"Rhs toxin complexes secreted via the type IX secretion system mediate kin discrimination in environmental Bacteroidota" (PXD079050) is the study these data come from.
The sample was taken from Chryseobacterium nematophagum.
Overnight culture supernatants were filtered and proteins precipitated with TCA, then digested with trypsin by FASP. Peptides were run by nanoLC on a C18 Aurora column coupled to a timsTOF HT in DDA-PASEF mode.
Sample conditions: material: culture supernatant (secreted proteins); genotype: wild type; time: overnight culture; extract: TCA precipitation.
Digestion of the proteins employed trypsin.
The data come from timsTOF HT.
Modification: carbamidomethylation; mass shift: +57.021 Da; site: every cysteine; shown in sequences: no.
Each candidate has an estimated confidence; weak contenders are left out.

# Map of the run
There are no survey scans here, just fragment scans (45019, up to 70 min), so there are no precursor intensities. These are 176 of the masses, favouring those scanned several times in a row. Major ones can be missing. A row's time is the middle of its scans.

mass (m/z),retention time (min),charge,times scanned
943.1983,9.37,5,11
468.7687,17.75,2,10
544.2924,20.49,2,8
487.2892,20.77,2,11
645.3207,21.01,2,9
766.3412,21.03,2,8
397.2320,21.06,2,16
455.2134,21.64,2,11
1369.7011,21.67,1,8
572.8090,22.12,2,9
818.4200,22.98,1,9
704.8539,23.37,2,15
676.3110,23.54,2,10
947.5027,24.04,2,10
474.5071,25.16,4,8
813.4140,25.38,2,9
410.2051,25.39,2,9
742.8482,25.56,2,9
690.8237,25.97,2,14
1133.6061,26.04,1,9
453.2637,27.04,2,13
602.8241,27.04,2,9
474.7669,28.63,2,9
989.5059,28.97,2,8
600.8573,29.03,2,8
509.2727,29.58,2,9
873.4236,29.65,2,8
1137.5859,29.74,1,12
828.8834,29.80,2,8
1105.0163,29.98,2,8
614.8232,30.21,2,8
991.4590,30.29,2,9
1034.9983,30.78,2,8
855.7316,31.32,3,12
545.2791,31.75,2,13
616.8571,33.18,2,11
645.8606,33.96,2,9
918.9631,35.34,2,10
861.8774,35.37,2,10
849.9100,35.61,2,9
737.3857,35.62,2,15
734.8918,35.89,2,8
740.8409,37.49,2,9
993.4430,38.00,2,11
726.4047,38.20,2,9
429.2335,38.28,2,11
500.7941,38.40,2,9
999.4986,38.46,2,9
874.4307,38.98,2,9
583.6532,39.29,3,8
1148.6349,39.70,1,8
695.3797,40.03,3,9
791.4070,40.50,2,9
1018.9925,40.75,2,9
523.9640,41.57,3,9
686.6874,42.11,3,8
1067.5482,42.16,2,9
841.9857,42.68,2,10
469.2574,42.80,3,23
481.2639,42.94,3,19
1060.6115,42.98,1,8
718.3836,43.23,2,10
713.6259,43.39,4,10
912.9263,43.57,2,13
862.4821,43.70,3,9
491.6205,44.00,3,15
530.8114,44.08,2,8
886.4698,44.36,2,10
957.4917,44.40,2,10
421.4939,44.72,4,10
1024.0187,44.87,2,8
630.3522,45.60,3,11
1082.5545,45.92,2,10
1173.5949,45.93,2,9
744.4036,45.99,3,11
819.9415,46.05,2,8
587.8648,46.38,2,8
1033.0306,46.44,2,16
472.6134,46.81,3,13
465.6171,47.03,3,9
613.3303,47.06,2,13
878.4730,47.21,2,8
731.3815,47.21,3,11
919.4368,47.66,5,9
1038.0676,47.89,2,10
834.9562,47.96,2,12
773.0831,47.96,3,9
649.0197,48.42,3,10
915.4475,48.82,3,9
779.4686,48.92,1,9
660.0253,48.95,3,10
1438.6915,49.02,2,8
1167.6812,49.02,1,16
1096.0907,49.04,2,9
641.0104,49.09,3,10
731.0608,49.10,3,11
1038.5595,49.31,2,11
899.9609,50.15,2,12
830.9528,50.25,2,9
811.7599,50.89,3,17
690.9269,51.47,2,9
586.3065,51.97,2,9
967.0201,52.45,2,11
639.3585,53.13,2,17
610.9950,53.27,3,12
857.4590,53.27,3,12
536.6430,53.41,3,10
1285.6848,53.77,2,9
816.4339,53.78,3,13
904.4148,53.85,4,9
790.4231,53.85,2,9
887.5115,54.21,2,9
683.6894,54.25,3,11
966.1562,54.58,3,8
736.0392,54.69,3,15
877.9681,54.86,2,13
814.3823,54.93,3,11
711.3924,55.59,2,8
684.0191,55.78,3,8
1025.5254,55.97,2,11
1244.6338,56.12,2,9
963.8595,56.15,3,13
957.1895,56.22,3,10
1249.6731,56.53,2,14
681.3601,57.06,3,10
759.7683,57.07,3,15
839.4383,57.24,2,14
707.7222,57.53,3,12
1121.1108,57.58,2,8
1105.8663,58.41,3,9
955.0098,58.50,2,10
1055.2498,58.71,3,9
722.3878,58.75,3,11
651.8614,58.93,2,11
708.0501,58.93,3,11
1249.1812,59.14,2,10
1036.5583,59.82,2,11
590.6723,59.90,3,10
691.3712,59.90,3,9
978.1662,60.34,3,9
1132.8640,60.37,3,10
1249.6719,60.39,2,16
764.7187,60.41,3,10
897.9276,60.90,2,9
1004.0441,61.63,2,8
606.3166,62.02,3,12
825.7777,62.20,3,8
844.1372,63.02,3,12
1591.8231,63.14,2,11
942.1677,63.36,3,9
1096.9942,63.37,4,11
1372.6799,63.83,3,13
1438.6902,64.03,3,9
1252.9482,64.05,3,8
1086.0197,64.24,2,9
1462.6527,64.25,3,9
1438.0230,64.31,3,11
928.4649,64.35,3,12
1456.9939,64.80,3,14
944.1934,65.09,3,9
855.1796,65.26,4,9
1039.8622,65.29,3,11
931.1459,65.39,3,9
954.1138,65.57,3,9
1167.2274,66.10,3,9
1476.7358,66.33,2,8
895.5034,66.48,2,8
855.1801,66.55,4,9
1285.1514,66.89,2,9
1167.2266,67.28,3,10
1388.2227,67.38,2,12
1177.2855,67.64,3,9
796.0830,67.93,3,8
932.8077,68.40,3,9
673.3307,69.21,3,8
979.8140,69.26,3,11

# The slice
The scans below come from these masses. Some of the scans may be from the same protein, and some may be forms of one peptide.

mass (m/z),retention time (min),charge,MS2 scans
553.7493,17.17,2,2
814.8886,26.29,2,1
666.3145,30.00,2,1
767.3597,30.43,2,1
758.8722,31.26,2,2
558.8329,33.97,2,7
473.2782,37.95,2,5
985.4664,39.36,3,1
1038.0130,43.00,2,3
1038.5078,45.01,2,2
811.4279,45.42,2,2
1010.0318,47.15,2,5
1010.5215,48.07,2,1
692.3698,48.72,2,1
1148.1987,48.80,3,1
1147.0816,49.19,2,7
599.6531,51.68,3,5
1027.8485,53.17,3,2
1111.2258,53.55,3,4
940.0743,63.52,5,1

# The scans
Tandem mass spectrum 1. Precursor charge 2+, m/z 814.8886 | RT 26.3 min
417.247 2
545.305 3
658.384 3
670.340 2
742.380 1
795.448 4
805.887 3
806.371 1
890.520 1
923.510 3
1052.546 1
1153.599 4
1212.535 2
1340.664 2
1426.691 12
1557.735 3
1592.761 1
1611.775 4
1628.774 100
Peak labels:
417.247 y3
545.305 y4
658.384 y5
795.448 y6
923.510 y7
1052.546 y8
1153.599 y9
670.340 y11²⁺
1426.691 y12
1557.735 y13
1212.535 b11
805.887 p-H2O²⁺
806.371 p-NH3²⁺
1628.774 p
Assignment: AMSGETEQHLQLER, 99%
Source protein: Aminotransferase class I/II-fold pyridoxal phosphate-dependent enzyme (D1632_11585, A0A3M7L8D9)

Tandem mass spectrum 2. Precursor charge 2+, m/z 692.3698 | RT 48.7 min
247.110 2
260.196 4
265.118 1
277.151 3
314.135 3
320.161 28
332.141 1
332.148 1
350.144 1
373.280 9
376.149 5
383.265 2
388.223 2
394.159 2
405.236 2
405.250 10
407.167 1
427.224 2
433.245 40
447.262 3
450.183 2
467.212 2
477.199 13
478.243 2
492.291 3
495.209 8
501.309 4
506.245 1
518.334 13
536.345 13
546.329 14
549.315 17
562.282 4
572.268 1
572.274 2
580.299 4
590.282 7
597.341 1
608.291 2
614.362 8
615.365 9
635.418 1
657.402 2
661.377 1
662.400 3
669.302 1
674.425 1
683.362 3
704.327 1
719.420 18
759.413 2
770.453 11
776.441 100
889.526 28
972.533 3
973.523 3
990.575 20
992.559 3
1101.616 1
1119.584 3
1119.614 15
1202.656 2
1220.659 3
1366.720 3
Peak labels:
492.291 y4
549.315 y5
662.400 y6
719.420 y7
776.441 y8
889.526 y9
990.575 y10
1119.614 y11
1220.659 y12
265.118 b2
394.159 b3
495.209 b4
608.291 b5
759.413 y8-NH3
1101.616 y11-H2O
1202.656 y12-H2O
247.110 b2-H2O
376.149 b3-H2O
477.199 b4-H2O
590.282 b5-H2O
704.327 b7-H2O
467.212 a4
580.299 a5
683.362 p-H2O²⁺
Assignment: YTETIGGIGGLFR, 99%
Source protein: Fibrobacter succinogenes major paralogous domain-containing protein (D1632_15985, A0A3M7L8I5)

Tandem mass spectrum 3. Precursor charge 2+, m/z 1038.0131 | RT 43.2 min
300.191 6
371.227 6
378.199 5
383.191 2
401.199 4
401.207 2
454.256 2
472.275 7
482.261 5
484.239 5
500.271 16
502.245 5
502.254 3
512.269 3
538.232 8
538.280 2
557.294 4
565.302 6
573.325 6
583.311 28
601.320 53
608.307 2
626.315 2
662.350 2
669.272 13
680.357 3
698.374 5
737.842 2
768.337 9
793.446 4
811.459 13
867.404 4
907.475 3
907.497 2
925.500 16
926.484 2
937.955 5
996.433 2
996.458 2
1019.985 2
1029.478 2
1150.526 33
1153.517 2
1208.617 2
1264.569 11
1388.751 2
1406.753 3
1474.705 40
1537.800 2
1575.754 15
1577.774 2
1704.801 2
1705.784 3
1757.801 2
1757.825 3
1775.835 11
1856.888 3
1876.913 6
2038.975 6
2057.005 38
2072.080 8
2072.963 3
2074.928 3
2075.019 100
Peak labels:
378.199 y4
538.232 y5
669.272 y6
768.337 y7
867.404 y8
996.458 y9
1150.526 y11
1264.569 y12
1474.705 y14
1575.754 y15
1704.801 y16
1775.835 y17
937.955 y18²⁺
300.191 b3
371.227 b4
500.271 b5
601.320 b6
698.374 b7
811.459 b8
925.500 b9
1208.617 b12
1406.753 b14
1537.800 b15
1757.825 y17-H2O
1856.888 y18-H2O
482.261 b5-H2O
583.311 b6-H2O
680.357 b7-H2O
793.446 b8-H2O
907.497 b9-H2O
1388.751 b14-H2O
472.275 a5
573.325 a6
2075.019 p
383.191 PGEV internal
401.207 VAET internal
608.307 PINPGE internal
Assignment: TVVAETPINPGEVVMCGSSK, 99%
Source protein: Fibrobacter succinogenes major paralogous domain-containing protein (D1632_15985, A0A3M7L8I5)

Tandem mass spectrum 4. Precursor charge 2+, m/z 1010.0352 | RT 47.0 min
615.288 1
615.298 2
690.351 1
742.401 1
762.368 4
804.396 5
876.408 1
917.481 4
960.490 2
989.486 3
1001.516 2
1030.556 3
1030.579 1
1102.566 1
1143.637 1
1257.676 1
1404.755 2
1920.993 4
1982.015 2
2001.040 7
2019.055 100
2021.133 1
Peak labels:
690.351 y6
804.396 y7
917.481 y8
1030.556 y9
1143.637 y10
1257.676 y11
1404.755 y12
960.490 y17²⁺
615.298 b6
762.368 b7
876.408 b8
989.486 b9
1102.566 b10
1001.516 p-NH3²⁺
2019.055 p
Assignment: VPTSTEFNILINNNTVSR, 90%
Source protein: Fibrobacter succinogenes major paralogous domain-containing protein (D1632_15985, A0A3M7L8I5)

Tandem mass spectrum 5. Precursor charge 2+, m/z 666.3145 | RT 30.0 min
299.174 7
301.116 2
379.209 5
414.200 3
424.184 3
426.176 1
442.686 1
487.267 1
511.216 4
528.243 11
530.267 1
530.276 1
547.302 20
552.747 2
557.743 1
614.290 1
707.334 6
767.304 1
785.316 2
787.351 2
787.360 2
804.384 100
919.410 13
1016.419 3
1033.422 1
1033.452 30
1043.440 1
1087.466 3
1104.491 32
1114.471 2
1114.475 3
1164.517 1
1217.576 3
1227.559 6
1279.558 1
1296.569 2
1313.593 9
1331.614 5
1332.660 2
Peak labels:
379.209 y3
547.302 y5
707.334 y6
804.384 y7
919.410 y8
1033.452 y9
1104.491 y10
552.747 y10²⁺
1217.576 y11
299.174 b3
528.243 b5
785.316 b7
530.276 y5-NH3
787.360 y7-NH3
1016.419 y9-NH3
1087.466 y10-NH3
511.216 b5-NH3
1331.614 p
301.116 AND internal
414.200 LAND internal
Assignment: NLANDPCPAGFR, 99%
Source protein: Fibrobacter succinogenes major paralogous domain-containing protein (D1632_15985, A0A3M7L8I5)

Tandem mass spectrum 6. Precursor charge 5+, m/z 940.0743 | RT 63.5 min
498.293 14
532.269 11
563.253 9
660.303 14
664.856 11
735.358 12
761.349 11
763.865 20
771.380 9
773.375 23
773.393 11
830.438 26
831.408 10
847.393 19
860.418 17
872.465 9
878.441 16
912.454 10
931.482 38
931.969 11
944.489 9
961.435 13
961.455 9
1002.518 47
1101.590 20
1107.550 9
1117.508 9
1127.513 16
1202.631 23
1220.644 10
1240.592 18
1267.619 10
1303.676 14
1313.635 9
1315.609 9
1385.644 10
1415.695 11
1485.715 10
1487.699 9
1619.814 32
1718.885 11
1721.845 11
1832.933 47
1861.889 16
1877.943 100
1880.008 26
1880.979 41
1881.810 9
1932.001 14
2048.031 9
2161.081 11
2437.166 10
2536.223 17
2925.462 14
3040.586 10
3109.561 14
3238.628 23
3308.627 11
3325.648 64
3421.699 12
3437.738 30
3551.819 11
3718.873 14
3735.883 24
Peak labels: none
Assignment: unassigned
Part of the spectrum fits: SLNDFTTVATGGAILDER (2+, m/z 940.47): y4 532.269, y8 830.438, y9 931.482, y10 1002.518, y11 1101.590, y12 1202.631

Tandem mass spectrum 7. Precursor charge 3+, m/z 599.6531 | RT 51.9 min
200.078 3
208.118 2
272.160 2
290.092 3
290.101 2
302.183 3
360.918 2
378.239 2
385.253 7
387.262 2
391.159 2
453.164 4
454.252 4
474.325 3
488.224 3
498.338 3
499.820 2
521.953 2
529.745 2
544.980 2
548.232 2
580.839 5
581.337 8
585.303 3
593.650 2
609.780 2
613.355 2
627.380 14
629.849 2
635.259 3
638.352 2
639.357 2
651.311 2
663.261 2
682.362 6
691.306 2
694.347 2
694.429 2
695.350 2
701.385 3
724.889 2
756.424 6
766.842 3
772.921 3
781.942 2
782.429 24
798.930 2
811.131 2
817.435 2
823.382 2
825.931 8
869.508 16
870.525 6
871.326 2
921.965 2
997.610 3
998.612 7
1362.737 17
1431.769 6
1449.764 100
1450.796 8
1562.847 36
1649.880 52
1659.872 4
Peak labels: none
Assignment: none found

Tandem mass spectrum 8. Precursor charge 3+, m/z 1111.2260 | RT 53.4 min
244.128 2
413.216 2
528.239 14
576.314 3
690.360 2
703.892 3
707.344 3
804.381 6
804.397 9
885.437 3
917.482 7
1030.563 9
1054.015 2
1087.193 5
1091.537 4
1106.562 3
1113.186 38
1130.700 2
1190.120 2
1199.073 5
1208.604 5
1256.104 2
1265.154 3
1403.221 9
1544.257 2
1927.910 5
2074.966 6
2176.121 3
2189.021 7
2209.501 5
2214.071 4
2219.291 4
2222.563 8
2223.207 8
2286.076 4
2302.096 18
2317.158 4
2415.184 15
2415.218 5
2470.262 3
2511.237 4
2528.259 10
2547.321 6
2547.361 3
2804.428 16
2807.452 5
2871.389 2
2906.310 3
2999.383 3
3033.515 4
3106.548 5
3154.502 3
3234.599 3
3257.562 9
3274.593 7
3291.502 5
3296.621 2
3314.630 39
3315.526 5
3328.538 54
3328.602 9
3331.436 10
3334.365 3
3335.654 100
Compared with scan 4, the neutral mass is about 1312.60 Da heavier. Recurring here: that scan's y6, y7, y8 and y9. Moved by the same mass: scan 4's b6 to 1927.910 (b18 here), b7 to 2074.966 (b19 here), b8 to 2189.021 (b20 here), b9 to 2302.096 (b21 here), b10 to 2415.184 (b22 here).
Peak labels:
576.314 y5
690.360 y6
804.397 y7
917.482 y8
1030.563 y9
1190.120 y21²⁺
2547.321 y23
2804.428 y25
3033.515 y27
413.216 b4
528.239 b5
1927.910 b18
2074.966 b19
2189.021 b20
2302.096 b21
2415.184 b22
2528.259 b23
1265.154 y23-H2O²⁺
1544.257 y28-NH3²⁺
1199.073 b22-H2O²⁺
2511.237 b23-NH3
1256.104 b23-NH3²⁺
Assignment: NLANDPCPAGFRVPTSTEFNILINNNTVSR, 90%
Source protein: Fibrobacter succinogenes major paralogous domain-containing protein (D1632_15985, A0A3M7L8I5)

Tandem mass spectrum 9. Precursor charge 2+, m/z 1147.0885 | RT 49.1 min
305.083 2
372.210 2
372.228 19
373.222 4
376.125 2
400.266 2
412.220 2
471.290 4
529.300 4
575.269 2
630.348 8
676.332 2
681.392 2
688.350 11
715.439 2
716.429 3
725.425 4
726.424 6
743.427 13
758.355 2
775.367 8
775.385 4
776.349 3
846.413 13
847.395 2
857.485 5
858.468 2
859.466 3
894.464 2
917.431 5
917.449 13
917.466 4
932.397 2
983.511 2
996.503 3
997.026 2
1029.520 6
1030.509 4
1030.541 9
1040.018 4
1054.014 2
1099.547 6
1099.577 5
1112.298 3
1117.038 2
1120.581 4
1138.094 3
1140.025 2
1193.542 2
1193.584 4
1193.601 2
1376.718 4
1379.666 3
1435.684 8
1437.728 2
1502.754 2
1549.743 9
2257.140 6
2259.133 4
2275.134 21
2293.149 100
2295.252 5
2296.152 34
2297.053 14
Peak labels: none
Assignment: not identified
Part of the spectrum fits: ITSQVTLNGNAYIAASGCVPQK (2+, m/z 1146.59): y4 471.290, b5 529.300, b6 630.348, b7 743.427, y8 846.413, y9 917.449, y10 1030.541, b11 1099.577, y11 1193.601, y15 1549.743

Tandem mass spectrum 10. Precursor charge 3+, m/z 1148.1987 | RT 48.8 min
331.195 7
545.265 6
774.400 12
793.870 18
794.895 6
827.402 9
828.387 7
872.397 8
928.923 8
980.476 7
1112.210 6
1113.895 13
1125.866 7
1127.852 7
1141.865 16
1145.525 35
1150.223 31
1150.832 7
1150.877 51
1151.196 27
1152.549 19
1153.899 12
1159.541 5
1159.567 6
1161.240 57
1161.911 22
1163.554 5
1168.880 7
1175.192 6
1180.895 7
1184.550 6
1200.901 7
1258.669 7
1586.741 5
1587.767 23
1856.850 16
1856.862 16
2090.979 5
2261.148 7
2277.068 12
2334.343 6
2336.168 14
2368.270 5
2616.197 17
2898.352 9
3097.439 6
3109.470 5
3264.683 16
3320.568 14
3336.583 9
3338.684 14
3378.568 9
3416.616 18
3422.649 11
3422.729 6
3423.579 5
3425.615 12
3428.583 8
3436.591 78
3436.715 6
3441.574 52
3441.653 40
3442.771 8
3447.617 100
Peak labels:
331.195 y3
774.400 y8
1586.741 y15
793.870 y15²⁺
980.476 y18²⁺
2616.197 y24
2898.352 y27
545.265 b6
827.402 b9
1856.850 b18
3109.470 y29-NH3
Assignment: GTGTDLGPQPGWNDSPYIPDNSWNVGSEAVPSK, 60%
Source protein: Fibrobacter succinogenes major paralogous domain-containing protein (D1632_15985, A0A3M7L8I5), if the peptide is right

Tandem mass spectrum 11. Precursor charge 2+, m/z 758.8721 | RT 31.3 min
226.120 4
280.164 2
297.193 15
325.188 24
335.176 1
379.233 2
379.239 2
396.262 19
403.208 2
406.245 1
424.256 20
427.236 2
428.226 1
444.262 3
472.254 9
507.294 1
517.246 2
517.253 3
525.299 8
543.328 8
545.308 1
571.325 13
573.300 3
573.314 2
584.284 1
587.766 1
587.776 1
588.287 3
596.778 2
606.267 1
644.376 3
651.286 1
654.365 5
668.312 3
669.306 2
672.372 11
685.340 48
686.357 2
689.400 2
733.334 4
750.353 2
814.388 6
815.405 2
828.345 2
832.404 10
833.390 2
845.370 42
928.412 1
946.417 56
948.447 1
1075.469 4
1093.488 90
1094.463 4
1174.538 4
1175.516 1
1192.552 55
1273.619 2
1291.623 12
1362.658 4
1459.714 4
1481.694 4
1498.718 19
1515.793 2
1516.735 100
Peak labels:
403.208 y3
517.246 y4
588.287 y5
685.340 y6
845.370 y7
946.417 y8
1093.488 y9
1192.552 y10
596.778 y10²⁺
1291.623 y11
1362.658 y12
1459.714 y13
226.120 b3
325.188 b4
424.256 b5
571.325 b6
672.372 b7
832.404 b8
668.312 y6-NH3
828.345 y7-NH3
928.412 y8-H2O
1075.469 y9-H2O
1174.538 y10-H2O
587.776 y10-H2O²⁺
1273.619 y11-H2O
406.245 b5-H2O
654.365 b7-H2O
814.388 b8-H2O
297.193 a4
396.262 a5
543.328 a6
644.376 a7
750.353 p-NH3²⁺
1516.735 p
Assignment: GPAVVFTCPANNNR, 99%
Source protein: Fibrobacter succinogenes major paralogous domain-containing protein (D1632_15985, A0A3M7L8I5)

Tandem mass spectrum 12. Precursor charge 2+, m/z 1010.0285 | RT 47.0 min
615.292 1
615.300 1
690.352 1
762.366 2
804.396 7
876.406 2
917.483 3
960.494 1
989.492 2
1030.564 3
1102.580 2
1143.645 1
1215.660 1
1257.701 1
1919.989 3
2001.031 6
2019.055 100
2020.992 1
Same precursor as scan 4 and at about the same time. Recurring here: scan 4's b10, y6, y7, y8, y9, y10, y11 and y17²⁺.
Peak labels:
690.352 y6
804.396 y7
917.483 y8
1030.564 y9
1143.645 y10
1257.701 y11
1919.989 y17
960.494 y17²⁺
615.300 b6
762.366 b7
876.406 b8
989.492 b9
1102.580 b10
1215.660 b11
2019.055 p
Assignment: VPTSTEFNILINNNTVSR, 90%
Source protein: Fibrobacter succinogenes major paralogous domain-containing protein (D1632_15985, A0A3M7L8I5)

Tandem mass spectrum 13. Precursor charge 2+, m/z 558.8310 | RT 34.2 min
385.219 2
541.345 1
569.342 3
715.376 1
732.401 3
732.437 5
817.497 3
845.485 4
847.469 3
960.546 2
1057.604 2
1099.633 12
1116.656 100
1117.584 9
Peak labels:
569.342 b6
845.485 b8
541.345 a6
817.497 a8
1116.656 p
Assignment: NVGKGLLYPR, 60%
Source protein: Fibrobacter succinogenes major paralogous domain-containing protein (D1632_15985, A0A3M7L8I5), if the peptide is right

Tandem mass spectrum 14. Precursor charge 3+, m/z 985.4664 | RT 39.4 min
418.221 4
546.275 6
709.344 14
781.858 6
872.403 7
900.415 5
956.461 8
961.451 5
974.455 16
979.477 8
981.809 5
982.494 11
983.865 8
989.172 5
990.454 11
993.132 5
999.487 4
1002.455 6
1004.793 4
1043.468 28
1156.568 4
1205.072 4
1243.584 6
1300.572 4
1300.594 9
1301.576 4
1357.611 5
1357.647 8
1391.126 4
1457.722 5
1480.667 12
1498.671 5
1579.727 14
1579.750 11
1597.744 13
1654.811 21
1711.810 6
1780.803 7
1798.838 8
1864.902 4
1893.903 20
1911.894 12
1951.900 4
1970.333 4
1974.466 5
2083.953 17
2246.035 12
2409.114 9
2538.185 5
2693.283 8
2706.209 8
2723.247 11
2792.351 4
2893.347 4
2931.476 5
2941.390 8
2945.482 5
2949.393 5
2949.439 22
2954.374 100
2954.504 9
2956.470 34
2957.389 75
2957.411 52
Peak labels:
418.221 y3
546.275 y4
709.344 y5
872.403 y6
1043.468 y8
1156.568 y9
1243.584 y10
1357.611 y11
1654.811 y14
974.455 b10
1300.572 b13
1498.671 b15
1597.744 b16
1711.810 b17
1798.838 b18
1911.894 b19
956.461 b19²⁺
2246.035 b22
2409.114 b23
1205.072 b23²⁺
2723.247 b25
1480.667 b15-H2O
1579.727 b16-H2O
1780.803 b18-H2O
1893.903 b19-H2O
1951.900 b20-NH3
2706.209 b25-NH3
2954.374 p
1301.576 b13 isotope
Assignment: KSNVGADTSNPDNPTVNSIGNYYQWGR, 90%
Source protein: Fibrobacter succinogenes major paralogous domain-containing protein (D1632_15985, A0A3M7L8I5)

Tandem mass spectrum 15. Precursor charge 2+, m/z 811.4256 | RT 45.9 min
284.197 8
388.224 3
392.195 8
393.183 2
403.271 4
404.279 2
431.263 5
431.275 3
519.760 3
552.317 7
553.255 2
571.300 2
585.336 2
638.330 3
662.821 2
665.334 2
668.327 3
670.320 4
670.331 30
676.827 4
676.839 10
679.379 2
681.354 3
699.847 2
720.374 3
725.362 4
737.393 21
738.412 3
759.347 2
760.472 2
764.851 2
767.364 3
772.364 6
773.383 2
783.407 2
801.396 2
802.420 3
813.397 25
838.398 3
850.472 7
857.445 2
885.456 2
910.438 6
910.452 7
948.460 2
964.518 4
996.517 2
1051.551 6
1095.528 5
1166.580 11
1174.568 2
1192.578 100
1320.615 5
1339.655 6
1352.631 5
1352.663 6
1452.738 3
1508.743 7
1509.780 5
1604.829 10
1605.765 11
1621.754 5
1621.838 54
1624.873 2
Peak labels:
552.317 y4
737.393 y6
850.472 y7
964.518 y8
1051.551 y9
1166.580 y10
1352.663 y11
676.839 y11²⁺
1508.743 y13
772.364 b7
885.456 b8
720.374 y6-NH3
668.327 y11-NH3²⁺
802.420 p-H2O²⁺
1621.838 p
Assignment: IGVWN(deam)SNIGQTIYR, 99%
Source protein: Fibrobacter succinogenes major paralogous domain-containing protein (D1632_15985, A0A3M7L8I5)

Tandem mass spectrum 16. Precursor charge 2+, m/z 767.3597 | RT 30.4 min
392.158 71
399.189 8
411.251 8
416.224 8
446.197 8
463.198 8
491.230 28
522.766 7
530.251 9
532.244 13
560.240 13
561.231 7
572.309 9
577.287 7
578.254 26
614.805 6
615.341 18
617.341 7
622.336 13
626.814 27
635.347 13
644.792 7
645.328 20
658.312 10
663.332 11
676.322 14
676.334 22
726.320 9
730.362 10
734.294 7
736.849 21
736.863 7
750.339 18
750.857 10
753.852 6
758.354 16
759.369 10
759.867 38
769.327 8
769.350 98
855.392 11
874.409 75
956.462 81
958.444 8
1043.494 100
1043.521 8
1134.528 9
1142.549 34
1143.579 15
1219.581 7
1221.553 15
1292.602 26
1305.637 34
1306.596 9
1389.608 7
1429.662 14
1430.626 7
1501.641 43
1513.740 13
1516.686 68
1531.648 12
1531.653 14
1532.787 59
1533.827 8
Peak labels:
411.251 y3
615.341 y5
730.362 y6
956.462 y8
1043.494 y9
1142.549 y10
1305.637 y11
392.158 b3
491.230 b4
578.254 b5
644.792 y11-NH3²⁺
560.240 b5-H2O
561.231 b5-NH3
758.354 p-H2O²⁺
Assignment: NNYVSPEDGFHVR, 99%
Source protein: Acetyl-coenzyme A carboxylase carboxyl transferase subunit beta (accD, A0A3M7LE86)

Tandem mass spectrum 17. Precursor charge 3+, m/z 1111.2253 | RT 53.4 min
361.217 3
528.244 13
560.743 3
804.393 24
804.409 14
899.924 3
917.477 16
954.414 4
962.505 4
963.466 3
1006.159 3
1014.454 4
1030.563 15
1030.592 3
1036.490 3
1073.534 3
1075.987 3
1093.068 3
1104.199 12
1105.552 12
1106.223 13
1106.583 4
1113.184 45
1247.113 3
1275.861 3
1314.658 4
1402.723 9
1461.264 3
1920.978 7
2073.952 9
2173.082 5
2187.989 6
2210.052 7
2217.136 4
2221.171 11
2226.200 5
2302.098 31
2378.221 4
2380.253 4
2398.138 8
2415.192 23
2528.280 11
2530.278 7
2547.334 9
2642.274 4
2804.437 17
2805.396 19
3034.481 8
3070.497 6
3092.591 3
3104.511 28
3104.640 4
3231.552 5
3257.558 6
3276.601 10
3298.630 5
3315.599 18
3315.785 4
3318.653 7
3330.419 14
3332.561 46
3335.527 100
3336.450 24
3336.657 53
The same precursor as scan 8 and at about the same time. The peaks in common include that scan's b21, b22, b23, y7, y8, y9, y23 and y25.
Peak labels:
361.217 y3
804.393 y7
917.477 y8
1030.563 y9
2547.334 y23
2804.437 y25
1402.723 y25²⁺
3104.511 y28
528.244 b5
899.924 b17²⁺
2302.098 b21
2415.192 b22
2528.280 b23
2642.274 b24
3070.497 b28
2530.278 y23-NH3
2398.138 b22-NH3
1105.552 p-NH3³⁺
Assignment: NLANDPCPAGFRVPTSTEFNILINNNTVSR, 90%
Source protein: Fibrobacter succinogenes major paralogous domain-containing protein (D1632_15985, A0A3M7L8I5)

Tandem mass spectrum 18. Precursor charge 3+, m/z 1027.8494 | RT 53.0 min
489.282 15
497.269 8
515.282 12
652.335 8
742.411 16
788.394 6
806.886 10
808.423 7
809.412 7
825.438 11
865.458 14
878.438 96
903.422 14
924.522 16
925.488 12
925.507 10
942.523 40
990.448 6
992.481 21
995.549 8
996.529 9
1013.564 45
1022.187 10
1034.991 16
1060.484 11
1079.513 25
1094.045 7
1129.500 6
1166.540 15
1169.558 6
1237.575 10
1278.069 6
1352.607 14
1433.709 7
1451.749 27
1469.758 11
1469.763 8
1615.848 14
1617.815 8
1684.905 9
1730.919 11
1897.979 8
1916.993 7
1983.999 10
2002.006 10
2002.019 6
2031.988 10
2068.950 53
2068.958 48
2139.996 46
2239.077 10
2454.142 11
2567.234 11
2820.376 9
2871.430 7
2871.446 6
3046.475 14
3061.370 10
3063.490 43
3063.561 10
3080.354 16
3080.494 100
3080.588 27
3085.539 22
Peak labels:
489.282 y4
652.335 y5
878.438 y7
992.481 y8
1079.513 y9
1166.540 y10
1237.575 y11
1352.607 y12
806.886 y14²⁺
2068.958 y19
1034.991 y19²⁺
2139.996 y20
2239.077 y21
2454.142 y23
2567.234 y24
515.282 b5
742.411 b7
942.523 b9
1013.564 b10
1469.758 b15
2820.376 b27
497.269 b5-H2O
825.438 b8-H2O
924.522 b9-H2O
925.507 b9-NH3
995.549 b10-H2O
996.529 b10-NH3
1451.749 b15-H2O
1897.979 b19-H2O
Assignment: ISNSILNTVAPNSSAFIDASSNPEYNLSR, 99%
Source protein: Fibrobacter succinogenes major paralogous domain-containing protein (D1632_15985, A0A3M7L8I5)

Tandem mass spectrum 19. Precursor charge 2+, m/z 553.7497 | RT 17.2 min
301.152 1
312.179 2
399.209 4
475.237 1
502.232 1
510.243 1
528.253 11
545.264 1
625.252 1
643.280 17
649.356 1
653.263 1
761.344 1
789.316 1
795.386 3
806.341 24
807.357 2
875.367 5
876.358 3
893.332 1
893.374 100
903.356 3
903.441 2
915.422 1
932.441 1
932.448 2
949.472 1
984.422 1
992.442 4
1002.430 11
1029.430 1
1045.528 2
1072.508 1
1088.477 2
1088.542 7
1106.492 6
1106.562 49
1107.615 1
Peak labels:
312.179 y2
399.209 y3
528.253 y4
643.280 y5
806.341 y6
893.374 y7
992.442 y8
301.152 b3
510.243 y4-H2O
789.316 y6-NH3
875.367 y7-H2O
1106.492 p
Assignment: NVSYDESHR, 99%
Source protein: coproporphyrinogen oxidase (D1632_01570, A0A3M7LDT3)

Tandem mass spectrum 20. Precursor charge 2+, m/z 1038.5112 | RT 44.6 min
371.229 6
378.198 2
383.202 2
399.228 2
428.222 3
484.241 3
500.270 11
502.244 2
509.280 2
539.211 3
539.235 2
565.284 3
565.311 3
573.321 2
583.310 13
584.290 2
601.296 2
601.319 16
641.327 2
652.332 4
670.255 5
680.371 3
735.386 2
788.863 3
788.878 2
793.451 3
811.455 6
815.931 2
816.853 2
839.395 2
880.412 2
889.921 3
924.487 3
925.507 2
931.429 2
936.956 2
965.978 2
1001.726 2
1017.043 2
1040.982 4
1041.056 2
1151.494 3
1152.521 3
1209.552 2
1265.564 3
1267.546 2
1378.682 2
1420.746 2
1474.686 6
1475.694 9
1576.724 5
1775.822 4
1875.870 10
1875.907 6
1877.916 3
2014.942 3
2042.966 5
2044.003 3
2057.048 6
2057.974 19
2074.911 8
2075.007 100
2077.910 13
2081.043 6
Peak labels: none
Assignment: unassigned

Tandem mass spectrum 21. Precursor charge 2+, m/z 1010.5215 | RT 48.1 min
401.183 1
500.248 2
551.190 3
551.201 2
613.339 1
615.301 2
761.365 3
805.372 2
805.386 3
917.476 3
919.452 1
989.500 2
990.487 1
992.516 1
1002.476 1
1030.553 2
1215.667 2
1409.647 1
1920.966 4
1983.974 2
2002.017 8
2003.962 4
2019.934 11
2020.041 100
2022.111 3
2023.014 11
Peak labels:
805.386 y7
1920.966 y17
615.301 b6
989.500 b9
1215.667 b11
2020.041 p
Assignment: VPTSTEFNILIN(deam)NNTVSR, 15% or VPTSTEFNILINN(deam)NTVSR, 15% or VPTSTEFNILINNN(deam)TVSR, 15%
The site of the modification is ambiguous.
Source protein: Fibrobacter succinogenes major paralogous domain-containing protein (D1632_15985, A0A3M7L8I5), if the peptide is right

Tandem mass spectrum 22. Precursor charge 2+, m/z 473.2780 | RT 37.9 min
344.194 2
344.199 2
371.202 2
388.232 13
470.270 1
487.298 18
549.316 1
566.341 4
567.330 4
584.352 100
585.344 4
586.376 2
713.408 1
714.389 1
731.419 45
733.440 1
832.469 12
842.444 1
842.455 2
Peak labels:
388.232 y4
487.298 y5
584.352 y6
731.419 y7
832.469 y8
371.202 y4-NH3
470.270 y5-NH3
567.330 y6-NH3
714.389 y7-NH3
344.194 b3-H2O
344.199 FPV internal
Assignment: LTFPVGGVR, 99%
Source protein: Fibrobacter succinogenes major paralogous domain-containing protein (D1632_15985, A0A3M7L8I5)

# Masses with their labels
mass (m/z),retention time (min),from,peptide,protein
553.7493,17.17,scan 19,NVSYDESHR,coproporphyrinogen oxidase (A0A3M7LDT3)
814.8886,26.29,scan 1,AMSGETEQHLQLER,Aminotransferase class I/II-fold pyridoxal phosphate-dependent enzyme (A0A3M7L8D9)
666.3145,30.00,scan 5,NLANDPCPAGFR,Fibrobacter succinogenes major paralogous domain-containing protein (A0A3M7L8I5)
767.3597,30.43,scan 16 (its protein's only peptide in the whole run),NNYVSPEDGFHVR,accD (rests on one peptide)
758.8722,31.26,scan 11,GPAVVFTCPANNNR,Fibrobacter succinogenes major paralogous domain-containing protein (A0A3M7L8I5)
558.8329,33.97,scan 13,NVGKGLLYPR (uncertain),"Fibrobacter succinogenes major paralogous domain-containing protein (A0A3M7L8I5), if the peptide is right"
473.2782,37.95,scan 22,LTFPVGGVR,Fibrobacter succinogenes major paralogous domain-containing protein (A0A3M7L8I5)
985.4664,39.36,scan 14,KSNVGADTSNPDNPTVNSIGNYYQWGR,Fibrobacter succinogenes major paralogous domain-containing protein (A0A3M7L8I5)
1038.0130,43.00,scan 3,TVVAETPINPGEVVMCGSSK,Fibrobacter succinogenes major paralogous domain-containing protein (A0A3M7L8I5)
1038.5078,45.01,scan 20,not assigned,-
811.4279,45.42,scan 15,IGVWN(deam)SNIGQTIYR,Fibrobacter succinogenes major paralogous domain-containing protein (A0A3M7L8I5)
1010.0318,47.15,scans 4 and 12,VPTSTEFNILINNNTVSR,Fibrobacter succinogenes major paralogous domain-containing protein (A0A3M7L8I5)
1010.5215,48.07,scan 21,VPTSTEFNILIN(deam)NNTVSR (only a guess),"Fibrobacter succinogenes major paralogous domain-containing protein (A0A3M7L8I5), if the peptide is right"
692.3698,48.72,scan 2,YTETIGGIGGLFR,Fibrobacter succinogenes major paralogous domain-containing protein (A0A3M7L8I5)
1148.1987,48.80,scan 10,GTGTDLGPQPGWNDSPYIPDNSWNVGSEAVPSK (uncertain),"Fibrobacter succinogenes major paralogous domain-containing protein (A0A3M7L8I5), if the peptide is right"
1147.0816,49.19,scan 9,not assigned,-
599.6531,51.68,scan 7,not assigned,-
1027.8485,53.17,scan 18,ISNSILNTVAPNSSAFIDASSNPEYNLSR,Fibrobacter succinogenes major paralogous domain-containing protein (A0A3M7L8I5)
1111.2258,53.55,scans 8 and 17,NLANDPCPAGFRVPTSTEFNILINNNTVSR,Fibrobacter succinogenes major paralogous domain-containing protein (A0A3M7L8I5)
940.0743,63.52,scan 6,not assigned,-

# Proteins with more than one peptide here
- Scans 2, 3, 4, 5, 8, 11, 12, 14, 15, 17, 18 and 22: 10 peptides of Fibrobacter succinogenes major paralogous domain-containing protein (D1632_15985, A0A3M7L8I5). These scans cover residues 30-58, 355-374, 378-404, 442-508 and 547-559 of its 570 residues. Scans 10, 13 and 21 may belong here too.